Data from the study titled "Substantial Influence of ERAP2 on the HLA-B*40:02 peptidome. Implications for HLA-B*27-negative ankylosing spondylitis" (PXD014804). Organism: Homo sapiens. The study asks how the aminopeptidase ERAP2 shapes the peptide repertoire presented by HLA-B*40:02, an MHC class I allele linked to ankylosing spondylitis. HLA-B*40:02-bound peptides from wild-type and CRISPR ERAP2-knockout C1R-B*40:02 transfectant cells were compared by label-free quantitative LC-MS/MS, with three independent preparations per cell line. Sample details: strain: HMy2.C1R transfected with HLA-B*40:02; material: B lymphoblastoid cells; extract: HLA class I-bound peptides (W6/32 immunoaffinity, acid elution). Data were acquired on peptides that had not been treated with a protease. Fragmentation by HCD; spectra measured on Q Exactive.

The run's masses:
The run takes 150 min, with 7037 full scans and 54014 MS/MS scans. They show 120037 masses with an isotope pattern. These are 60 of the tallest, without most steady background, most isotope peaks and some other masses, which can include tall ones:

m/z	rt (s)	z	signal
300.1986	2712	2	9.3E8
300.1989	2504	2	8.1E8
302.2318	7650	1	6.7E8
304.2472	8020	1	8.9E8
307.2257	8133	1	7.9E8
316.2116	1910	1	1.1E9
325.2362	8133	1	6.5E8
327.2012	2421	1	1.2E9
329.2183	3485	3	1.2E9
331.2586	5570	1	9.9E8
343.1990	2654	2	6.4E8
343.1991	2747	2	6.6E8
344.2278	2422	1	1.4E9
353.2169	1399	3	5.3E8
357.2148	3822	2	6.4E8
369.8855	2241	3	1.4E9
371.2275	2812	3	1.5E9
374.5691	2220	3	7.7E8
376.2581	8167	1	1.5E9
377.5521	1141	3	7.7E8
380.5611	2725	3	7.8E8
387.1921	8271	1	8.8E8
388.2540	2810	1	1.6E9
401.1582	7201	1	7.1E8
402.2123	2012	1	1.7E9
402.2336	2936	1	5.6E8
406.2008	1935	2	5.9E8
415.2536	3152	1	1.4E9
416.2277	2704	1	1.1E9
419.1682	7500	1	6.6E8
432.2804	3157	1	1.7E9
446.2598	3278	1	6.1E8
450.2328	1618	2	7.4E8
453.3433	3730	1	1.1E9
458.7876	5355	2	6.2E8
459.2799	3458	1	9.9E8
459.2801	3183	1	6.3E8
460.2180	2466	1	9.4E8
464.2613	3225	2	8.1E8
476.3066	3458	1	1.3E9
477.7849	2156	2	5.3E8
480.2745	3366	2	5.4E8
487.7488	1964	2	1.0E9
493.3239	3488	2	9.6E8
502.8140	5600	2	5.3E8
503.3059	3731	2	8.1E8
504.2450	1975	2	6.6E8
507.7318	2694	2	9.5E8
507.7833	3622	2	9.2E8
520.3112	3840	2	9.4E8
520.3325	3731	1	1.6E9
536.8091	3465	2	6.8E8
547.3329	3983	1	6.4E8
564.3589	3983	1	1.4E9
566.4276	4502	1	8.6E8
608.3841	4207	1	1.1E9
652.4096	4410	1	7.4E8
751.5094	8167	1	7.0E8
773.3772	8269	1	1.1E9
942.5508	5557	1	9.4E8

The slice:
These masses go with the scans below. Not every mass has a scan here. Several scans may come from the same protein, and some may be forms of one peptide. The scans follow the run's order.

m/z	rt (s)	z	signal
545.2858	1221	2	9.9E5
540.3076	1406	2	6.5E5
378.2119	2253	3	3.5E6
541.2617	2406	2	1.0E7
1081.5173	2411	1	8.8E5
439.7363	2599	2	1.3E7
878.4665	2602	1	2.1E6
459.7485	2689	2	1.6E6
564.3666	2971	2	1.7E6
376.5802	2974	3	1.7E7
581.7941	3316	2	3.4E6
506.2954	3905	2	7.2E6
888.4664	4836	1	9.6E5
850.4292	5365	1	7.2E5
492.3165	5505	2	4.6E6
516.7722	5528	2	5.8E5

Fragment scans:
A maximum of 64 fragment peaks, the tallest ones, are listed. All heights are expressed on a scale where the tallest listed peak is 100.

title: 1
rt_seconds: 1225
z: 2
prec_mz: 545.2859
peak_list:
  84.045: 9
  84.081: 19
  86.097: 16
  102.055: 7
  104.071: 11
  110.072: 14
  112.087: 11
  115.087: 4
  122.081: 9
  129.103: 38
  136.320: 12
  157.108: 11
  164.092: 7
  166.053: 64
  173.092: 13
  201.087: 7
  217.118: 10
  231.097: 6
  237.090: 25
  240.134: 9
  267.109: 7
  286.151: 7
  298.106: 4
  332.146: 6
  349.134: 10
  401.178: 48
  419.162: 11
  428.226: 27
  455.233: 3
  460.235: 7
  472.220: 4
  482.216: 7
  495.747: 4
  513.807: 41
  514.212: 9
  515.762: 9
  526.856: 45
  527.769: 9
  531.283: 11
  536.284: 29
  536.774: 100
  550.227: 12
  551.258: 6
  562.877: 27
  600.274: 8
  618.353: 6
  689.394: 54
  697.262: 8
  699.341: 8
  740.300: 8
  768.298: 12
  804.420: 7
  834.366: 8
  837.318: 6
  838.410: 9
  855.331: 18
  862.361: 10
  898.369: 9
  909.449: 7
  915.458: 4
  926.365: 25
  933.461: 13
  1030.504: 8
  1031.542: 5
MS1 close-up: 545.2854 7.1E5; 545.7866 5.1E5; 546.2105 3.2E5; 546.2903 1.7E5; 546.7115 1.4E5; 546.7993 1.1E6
Peptide candidates:
  REDKTERVG [0.80]
  REDALMLEL [0.15]
Different peptides fit this precursor.
Ion assignments, assuming the first:
m/z 689.394: y6
m/z 804.420: y7
m/z 933.461: y8
m/z 286.151: b2
m/z 401.178: b3
m/z 915.458: b7
m/z 536.284: precursor-18^2
m/z 536.774: precursor-17^2
m/z 84.045: imm E-18
m/z 84.081: imm K-17
m/z 102.055: imm E
m/z 112.087: imm R-17

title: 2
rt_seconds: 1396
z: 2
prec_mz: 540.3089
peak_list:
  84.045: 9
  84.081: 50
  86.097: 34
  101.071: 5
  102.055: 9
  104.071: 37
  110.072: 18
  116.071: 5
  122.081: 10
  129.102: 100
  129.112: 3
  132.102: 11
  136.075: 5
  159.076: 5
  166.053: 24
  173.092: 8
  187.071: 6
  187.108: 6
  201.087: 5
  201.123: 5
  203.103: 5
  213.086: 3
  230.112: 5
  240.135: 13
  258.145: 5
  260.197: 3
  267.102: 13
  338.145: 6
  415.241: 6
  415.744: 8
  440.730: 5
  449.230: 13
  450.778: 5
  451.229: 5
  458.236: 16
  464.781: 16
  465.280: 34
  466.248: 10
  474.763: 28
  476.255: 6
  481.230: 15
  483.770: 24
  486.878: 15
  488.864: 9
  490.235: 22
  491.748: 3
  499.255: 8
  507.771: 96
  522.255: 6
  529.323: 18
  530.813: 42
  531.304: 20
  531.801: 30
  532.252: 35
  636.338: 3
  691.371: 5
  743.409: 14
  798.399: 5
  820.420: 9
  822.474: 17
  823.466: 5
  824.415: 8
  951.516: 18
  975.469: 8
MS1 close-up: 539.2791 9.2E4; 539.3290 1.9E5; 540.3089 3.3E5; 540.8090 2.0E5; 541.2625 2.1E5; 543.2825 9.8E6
Peptide candidates:
  KEFEKASKI [0.55]
  KEIKSM(ox)SKI [0.40]
Different peptides fit this precursor.
Protein: Telomeric repeat-binding factor 2 (TERF2, Q15554), if the peptide is right
Ion assignments, assuming the first:
m/z 132.102: y1
m/z 260.197: y2
m/z 822.474: y7
m/z 951.516: y8
m/z 258.145: b2
m/z 820.420: b7
m/z 474.763: b8^2
m/z 201.123: y4-17^2
m/z 240.135: b2-18
m/z 466.248: b8-17^2
m/z 531.304: precursor-18^2
m/z 531.801: precursor-17^2
m/z 476.255: int(FEKA)
m/z 84.045: imm E-18
m/z 84.081: imm K-17
m/z 86.097: imm L/I
m/z 102.055: imm E

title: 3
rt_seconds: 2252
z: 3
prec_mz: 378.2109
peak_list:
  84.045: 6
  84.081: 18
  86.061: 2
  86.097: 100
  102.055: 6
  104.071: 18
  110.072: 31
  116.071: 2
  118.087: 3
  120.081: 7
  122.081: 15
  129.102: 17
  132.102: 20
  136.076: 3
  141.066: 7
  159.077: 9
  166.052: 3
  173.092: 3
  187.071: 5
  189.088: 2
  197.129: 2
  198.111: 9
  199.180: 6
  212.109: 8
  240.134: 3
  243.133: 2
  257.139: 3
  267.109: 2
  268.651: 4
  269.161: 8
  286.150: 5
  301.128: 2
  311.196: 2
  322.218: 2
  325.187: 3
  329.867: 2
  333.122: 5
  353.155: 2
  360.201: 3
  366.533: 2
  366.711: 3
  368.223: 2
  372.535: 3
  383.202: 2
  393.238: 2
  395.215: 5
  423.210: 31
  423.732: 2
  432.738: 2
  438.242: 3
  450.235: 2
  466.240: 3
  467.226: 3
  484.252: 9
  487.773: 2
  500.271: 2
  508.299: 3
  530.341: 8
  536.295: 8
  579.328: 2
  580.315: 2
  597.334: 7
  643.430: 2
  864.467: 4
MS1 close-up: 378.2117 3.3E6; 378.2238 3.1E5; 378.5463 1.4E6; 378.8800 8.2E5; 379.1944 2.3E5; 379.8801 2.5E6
Peptide candidates:
  REHLLTNHL [0.99]
Protein: RNA-binding protein RO60 (RO60, P10155)
Ion assignments:
m/z 132.102: y1
m/z 269.161: y2
m/z 383.202: y3
m/z 484.252: y4
m/z 597.334: y5
m/z 286.150: b2
m/z 423.210: b3
m/z 212.109: b3^2
m/z 536.295: b4
m/z 268.651: b4^2
m/z 864.467: b7
m/z 432.738: b7^2
m/z 466.240: y4-18
m/z 467.226: y4-17
m/z 579.328: y5-18
m/z 366.711: b6-18^2
m/z 423.732: b7-18^2
m/z 395.215: a3
m/z 508.299: a4
m/z 372.535: precursor-17^3
m/z 267.109: int(EH)
m/z 353.155: int(TNH)
m/z 84.045: imm E-18
m/z 86.097: imm L/I
m/z 102.055: imm E
m/z 110.072: imm H

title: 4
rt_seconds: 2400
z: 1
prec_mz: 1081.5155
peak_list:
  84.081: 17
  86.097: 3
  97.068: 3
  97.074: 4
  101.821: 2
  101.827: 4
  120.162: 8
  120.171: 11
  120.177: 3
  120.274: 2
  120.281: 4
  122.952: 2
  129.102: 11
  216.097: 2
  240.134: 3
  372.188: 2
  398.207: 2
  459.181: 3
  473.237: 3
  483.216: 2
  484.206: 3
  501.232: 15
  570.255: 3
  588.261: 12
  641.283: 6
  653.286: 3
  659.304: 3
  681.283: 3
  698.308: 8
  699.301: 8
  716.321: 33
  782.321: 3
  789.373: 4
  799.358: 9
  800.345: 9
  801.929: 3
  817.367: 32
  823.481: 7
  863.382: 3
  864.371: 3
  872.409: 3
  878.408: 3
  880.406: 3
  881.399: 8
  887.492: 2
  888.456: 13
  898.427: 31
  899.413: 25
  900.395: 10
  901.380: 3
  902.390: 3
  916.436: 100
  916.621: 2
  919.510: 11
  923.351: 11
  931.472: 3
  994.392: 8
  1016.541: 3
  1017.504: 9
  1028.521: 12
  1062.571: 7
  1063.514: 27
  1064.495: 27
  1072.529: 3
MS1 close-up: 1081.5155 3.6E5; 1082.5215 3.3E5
Peptide candidates:
  KENESQTVF [0.99]
Protein: Zinc finger and BTB domain-containing protein 21 (ZBTB21, Q9ULJ3)
Ion assignments:
m/z 372.188: b3
m/z 501.232: b4
m/z 588.261: b5
m/z 716.321: b6
m/z 817.367: b7
m/z 916.436: b8
m/z 483.216: b4-18
m/z 484.206: b4-17
m/z 570.255: b5-18
m/z 698.308: b6-18
m/z 699.301: b6-17
m/z 799.358: b7-18
m/z 800.345: b7-17
m/z 898.427: b8-18
m/z 899.413: b8-17
m/z 473.237: a4
m/z 789.373: a7
m/z 1063.514: precursor-18
m/z 1064.495: precursor-17
m/z 216.097: int(SQ)
m/z 459.181: int(NESQ)
m/z 84.081: imm K-17

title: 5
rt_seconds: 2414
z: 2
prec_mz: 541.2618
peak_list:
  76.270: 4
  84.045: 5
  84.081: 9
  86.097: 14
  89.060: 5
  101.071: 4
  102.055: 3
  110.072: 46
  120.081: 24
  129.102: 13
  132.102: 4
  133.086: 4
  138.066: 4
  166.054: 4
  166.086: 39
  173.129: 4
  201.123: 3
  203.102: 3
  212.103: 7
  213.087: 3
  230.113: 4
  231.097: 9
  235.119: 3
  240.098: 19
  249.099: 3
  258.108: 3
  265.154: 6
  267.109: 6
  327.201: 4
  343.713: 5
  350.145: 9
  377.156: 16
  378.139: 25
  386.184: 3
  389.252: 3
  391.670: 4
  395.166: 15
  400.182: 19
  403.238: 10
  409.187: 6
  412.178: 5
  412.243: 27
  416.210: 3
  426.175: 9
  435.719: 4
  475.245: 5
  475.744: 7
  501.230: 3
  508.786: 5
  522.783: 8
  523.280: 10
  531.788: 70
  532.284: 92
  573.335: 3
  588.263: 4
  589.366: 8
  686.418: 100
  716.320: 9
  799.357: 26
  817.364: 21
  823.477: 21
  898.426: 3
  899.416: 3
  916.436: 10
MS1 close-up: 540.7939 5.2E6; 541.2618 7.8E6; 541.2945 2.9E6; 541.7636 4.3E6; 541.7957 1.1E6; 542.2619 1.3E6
Same neutral mass as scan 4, in a different charge state and at about the same time. Shared peaks include scan 4's b4, b5, b6, b7 and b8.
Peptide candidates:
  KENESQTVF [0.99]
Protein: Zinc finger and BTB domain-containing protein 21 (ZBTB21, Q9ULJ3)
Ion assignments:
m/z 166.086: y1
m/z 265.154: y2
m/z 501.230: b4
m/z 588.263: b5
m/z 716.320: b6
m/z 817.364: b7
m/z 409.187: b7^2
m/z 916.436: b8
m/z 799.357: b7-18
m/z 400.182: b7-18^2
m/z 898.426: b8-18
m/z 899.416: b8-17
m/z 416.210: int(SQTV)
m/z 84.045: imm E-18
m/z 84.081: imm K-17
m/z 101.071: imm Q
m/z 102.055: imm E
m/z 120.081: imm F

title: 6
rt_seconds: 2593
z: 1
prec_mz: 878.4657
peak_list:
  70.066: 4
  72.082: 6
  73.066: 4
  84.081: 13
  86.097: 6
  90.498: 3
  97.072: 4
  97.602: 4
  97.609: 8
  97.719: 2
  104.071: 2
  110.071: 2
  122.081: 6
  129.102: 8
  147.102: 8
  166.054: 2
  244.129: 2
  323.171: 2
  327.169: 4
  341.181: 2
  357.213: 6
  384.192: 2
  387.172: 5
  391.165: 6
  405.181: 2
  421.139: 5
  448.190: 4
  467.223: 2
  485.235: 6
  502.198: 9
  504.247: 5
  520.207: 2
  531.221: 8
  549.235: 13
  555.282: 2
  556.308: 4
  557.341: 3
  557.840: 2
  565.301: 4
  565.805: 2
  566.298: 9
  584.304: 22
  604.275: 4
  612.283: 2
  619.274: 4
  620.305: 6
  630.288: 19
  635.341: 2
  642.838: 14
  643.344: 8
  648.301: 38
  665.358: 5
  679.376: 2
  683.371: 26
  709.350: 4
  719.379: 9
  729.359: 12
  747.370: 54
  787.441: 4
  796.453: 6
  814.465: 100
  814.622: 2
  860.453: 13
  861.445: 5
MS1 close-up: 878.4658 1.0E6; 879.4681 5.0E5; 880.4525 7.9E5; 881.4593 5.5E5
Peptide candidates:
  KDM(ox)GTVVL [0.99]
Protein: Eukaryotic peptide chain release factor GTP-binding subunit ERF3A (GSPT1, P15170) (or a close relative)
Ion assignments:
m/z 635.341: y6
m/z 244.129: b2
m/z 391.165: b3
m/z 448.190: b4
m/z 549.235: b5
m/z 648.301: b6
m/z 747.370: b7
m/z 327.169: b3-64
m/z 485.235: b5-64
m/z 531.221: b5-18
m/z 584.304: b6-64
m/z 630.288: b6-18
m/z 683.371: b7-64
m/z 729.359: b7-18
m/z 620.305: a6
m/z 719.379: a7
m/z 814.465: precursor-64
m/z 860.453: precursor-18
m/z 861.445: precursor-17
m/z 357.213: int(GTVV)
m/z 405.181: int(M(ox)GTV)
m/z 421.139: int(DM(ox)GT)
m/z 72.082: imm V
m/z 84.081: imm K-17
m/z 86.097: imm L/I

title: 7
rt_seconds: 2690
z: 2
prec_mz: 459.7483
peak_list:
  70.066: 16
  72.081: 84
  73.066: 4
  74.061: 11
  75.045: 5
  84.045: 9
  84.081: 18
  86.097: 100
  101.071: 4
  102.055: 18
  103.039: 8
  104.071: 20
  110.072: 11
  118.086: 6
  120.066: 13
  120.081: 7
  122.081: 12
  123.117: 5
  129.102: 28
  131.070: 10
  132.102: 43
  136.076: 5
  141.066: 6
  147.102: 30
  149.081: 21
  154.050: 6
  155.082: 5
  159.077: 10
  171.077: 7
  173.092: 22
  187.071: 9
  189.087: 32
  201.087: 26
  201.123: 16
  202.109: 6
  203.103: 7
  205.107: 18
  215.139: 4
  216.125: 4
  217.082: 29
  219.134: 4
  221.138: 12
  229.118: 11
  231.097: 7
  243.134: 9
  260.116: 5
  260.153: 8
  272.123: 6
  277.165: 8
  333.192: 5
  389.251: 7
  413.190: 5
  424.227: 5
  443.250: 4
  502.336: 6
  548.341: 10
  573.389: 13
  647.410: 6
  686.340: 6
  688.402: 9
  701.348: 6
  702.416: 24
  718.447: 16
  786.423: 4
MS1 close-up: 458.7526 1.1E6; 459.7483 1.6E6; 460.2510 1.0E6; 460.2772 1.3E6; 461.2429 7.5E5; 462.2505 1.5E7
Peptide candidates:
  SEEAIRTL [0.99]
Protein: Superkiller complex protein 3 (SKIC3, Q6PGP7)
Ion assignments:
m/z 132.102: y1
m/z 389.251: y3
m/z 502.336: y4
m/z 702.416: y6
m/z 217.082: b2
m/z 215.139: y2-18
m/z 189.087: a2
m/z 74.061: imm T
m/z 84.045: imm E-18
m/z 86.097: imm L/I
m/z 102.055: imm E

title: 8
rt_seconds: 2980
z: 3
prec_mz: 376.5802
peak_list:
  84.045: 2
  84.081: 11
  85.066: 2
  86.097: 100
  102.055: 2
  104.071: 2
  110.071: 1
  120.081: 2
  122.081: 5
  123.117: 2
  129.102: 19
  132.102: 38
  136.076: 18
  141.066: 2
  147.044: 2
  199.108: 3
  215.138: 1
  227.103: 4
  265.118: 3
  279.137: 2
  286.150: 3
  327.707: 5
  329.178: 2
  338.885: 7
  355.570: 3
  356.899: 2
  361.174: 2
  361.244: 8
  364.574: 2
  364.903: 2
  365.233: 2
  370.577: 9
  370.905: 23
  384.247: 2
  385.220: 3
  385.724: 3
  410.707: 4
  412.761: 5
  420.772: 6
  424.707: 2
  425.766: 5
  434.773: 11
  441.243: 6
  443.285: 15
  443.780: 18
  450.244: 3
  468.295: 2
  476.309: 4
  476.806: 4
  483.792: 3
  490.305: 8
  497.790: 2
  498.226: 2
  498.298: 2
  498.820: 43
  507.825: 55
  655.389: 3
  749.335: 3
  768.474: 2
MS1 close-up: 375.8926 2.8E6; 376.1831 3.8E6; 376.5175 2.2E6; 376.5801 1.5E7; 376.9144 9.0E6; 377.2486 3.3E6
Peptide candidates:
  REVLRLTKL [0.99]
Protein: Pre-mRNA-processing-splicing factor 8 (PRPF8, Q6P2Q9)
Ion assignments:
m/z 132.102: y1
m/z 361.244: y3
m/z 286.150: b2
m/z 385.220: b3
m/z 498.298: b4
m/z 327.707: b5^2
m/z 384.247: b6^2
m/z 434.773: b7^2
m/z 498.820: b8^2
m/z 425.766: b7-18^2
m/z 490.305: b8-17^2
m/z 370.577: precursor-18^3
m/z 370.905: precursor-17^3
m/z 215.138: int(LT)
m/z 84.045: imm E-18
m/z 84.081: imm K-17
m/z 86.097: imm L/I
m/z 102.055: imm E

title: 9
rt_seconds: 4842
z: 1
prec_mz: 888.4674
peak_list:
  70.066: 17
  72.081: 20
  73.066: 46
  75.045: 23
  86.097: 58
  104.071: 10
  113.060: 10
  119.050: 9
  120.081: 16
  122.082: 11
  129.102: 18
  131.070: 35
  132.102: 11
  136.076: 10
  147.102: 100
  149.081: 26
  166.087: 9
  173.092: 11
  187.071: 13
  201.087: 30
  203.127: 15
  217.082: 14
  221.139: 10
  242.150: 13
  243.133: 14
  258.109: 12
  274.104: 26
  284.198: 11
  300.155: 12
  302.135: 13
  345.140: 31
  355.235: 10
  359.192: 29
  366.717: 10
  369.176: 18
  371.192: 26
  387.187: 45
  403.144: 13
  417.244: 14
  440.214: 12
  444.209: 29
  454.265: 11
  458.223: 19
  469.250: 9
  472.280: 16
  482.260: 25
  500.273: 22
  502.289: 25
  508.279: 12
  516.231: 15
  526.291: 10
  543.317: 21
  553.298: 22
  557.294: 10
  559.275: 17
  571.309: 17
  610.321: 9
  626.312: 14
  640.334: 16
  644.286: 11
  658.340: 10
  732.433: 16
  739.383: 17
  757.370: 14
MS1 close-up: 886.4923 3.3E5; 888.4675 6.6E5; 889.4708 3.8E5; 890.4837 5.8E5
Peptide candidates:
  SEGILAGEL [0.99]
Protein: Glutamine--fructose-6-phosphate aminotransferase [isomerizing] 1 (GFPT1, Q06210) (or a close relative)
Ion assignments:
m/z 132.102: y1
m/z 502.289: y5
m/z 217.082: b2
m/z 274.104: b3
m/z 387.187: b4
m/z 500.273: b5
m/z 571.309: b6
m/z 757.370: b8
m/z 243.133: y2-18
m/z 300.155: y3-18
m/z 371.192: y4-18
m/z 369.176: b4-18
m/z 482.260: b5-18
m/z 553.298: b6-18
m/z 610.321: b7-18
m/z 359.192: a4
m/z 472.280: a5
m/z 543.317: a6
m/z 242.150: int(LAG)
m/z 258.109: int(AGE)
m/z 284.198: int(GIL)
m/z 355.235: int(GILA)
m/z 86.097: imm L/I

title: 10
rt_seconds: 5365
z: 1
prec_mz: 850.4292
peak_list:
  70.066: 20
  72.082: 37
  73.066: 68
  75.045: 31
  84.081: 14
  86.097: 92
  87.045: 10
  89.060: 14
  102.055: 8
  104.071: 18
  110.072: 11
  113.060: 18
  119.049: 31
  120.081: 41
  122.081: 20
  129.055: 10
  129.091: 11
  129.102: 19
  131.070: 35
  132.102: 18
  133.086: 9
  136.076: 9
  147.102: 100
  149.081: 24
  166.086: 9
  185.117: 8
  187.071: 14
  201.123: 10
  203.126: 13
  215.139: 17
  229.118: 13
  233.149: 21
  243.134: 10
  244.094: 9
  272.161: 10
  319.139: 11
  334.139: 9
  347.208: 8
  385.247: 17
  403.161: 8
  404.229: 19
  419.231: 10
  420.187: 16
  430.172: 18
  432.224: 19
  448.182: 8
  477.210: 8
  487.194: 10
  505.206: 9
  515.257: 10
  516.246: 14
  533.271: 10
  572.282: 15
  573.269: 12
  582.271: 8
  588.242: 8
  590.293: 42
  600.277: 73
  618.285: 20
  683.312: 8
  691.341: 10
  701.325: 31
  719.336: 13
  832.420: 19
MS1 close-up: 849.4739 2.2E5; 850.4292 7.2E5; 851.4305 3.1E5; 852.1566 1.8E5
Peptide candidates:
  GEGGFGLTL [0.99]
Protein: Rhophilin-1 (RHPN1, Q8TCX5)
Ion assignments:
m/z 132.102: y1
m/z 233.149: y2
m/z 187.071: b2
m/z 244.094: b3
m/z 448.182: b5
m/z 505.206: b6
m/z 618.285: b7
m/z 719.336: b8
m/z 215.139: y2-18
m/z 385.247: y4-18
m/z 430.172: b5-18
m/z 487.194: b6-18
m/z 600.277: b7-18
m/z 701.325: b8-18
m/z 420.187: a5
m/z 477.210: a6
m/z 590.293: a7
m/z 691.341: a8
m/z 832.420: precursor-18
m/z 272.161: int(GLT)
m/z 319.139: int(GGFG)
m/z 419.231: int(FGLT)
m/z 86.097: imm L/I
m/z 102.055: imm E
m/z 120.081: imm F

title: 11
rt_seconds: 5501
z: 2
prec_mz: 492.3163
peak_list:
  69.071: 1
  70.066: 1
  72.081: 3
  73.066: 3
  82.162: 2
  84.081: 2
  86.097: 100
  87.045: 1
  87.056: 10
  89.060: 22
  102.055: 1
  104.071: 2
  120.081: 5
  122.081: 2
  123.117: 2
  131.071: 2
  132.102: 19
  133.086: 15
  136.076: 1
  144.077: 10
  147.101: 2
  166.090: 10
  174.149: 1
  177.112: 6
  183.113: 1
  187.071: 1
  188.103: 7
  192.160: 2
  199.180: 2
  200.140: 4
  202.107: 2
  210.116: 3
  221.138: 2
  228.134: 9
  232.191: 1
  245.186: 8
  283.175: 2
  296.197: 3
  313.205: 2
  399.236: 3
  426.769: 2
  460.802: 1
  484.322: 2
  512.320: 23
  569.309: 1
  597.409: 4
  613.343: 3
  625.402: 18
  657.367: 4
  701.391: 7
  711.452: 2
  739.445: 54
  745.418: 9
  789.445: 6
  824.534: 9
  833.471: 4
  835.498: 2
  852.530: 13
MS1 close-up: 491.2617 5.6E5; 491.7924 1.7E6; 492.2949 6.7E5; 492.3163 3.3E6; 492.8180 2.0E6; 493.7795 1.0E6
Peptide candidates:
  IERLINLL [0.45]
  REILLNIL [0.10]
  RELLLNLI [0.10]
  REILINLI [0.10]
Ion assignments, assuming the first:
m/z 132.102: y1
m/z 245.186: y2
m/z 399.236: b3
m/z 512.320: b4
m/z 625.402: b5
m/z 313.205: b5^2
m/z 739.445: b6
m/z 852.530: b7
m/z 426.769: b7^2
m/z 835.498: b7-17
m/z 484.322: a4
m/z 597.409: a5
m/z 711.452: a6
m/z 824.534: a7
m/z 200.140: int(IN-28)
m/z 228.134: int(IN)
m/z 86.097: imm L/I
m/z 87.056: imm N
m/z 102.055: imm E

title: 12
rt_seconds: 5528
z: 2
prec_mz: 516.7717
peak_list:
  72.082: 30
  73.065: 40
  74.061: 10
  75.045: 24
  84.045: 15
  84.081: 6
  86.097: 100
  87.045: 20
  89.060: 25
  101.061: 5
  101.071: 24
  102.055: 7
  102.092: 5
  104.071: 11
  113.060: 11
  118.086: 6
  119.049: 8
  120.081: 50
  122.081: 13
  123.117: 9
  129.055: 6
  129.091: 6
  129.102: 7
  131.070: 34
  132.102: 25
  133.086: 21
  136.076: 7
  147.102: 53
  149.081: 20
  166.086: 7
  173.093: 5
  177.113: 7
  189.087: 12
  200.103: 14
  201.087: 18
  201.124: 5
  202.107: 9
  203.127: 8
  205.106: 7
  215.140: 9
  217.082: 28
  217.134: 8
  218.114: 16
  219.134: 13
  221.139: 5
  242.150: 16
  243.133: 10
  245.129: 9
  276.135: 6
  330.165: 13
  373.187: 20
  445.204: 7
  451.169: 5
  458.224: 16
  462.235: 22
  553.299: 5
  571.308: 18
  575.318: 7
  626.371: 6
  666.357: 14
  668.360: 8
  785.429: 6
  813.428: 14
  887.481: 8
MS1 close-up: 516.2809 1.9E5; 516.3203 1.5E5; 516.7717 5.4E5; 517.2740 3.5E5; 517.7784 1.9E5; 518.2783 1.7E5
Peptide candidates:
  SELQLPFQA [0.99]
Protein: Pre-mRNA-processing-splicing factor 8 (PRPF8, Q6P2Q9)
Ion assignments:
m/z 218.114: y2
m/z 462.235: y4
m/z 575.318: y5
m/z 217.082: b2
m/z 330.165: b3
m/z 458.224: b4
m/z 571.308: b5
m/z 668.360: b6
m/z 200.103: y2-18
m/z 201.087: y2-17
m/z 445.204: y4-17
m/z 553.299: b5-18
m/z 189.087: a2
m/z 373.187: int(PFQ)
m/z 84.045: imm E-18
m/z 86.097: imm L/I
m/z 101.071: imm Q
m/z 102.055: imm E
m/z 120.081: imm F

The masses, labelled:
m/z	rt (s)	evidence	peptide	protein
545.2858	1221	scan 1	REDKTERVG (uncertain)	-
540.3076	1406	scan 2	KEFEKASKI (uncertain)	TERF2, if the peptide is right
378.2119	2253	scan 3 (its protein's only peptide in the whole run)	REHLLTNHL	RO60 (rests on one peptide)
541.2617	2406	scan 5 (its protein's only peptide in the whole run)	KENESQTVF	ZBTB21 (rests on one peptide)
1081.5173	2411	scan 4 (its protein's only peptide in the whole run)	KENESQTVF	ZBTB21 (rests on one peptide)
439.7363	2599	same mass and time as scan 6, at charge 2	KDM(ox)GTVVL	GSPT1 (or a close relative)
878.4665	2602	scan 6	KDM(ox)GTVVL	GSPT1 (or a close relative)
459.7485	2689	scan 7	SEEAIRTL	SKIC3
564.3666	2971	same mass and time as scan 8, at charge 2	REVLRLTKL	PRPF8
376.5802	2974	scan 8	REVLRLTKL	PRPF8
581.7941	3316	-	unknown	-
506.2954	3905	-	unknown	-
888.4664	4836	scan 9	SEGILAGEL	GFPT1 (or a close relative)
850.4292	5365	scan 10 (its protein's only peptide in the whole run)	GEGGFGLTL	RHPN1 (rests on one peptide)
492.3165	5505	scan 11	IERLINLL (only a guess)	-
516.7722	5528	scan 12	SELQLPFQA	PRPF8

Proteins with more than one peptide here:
- Scans 8 and 12: 2 peptides of Pre-mRNA-processing-splicing factor 8 (PRPF8, Q6P2Q9). These scans cover residues 548-556 and 1887-1895 of its 2335 residues.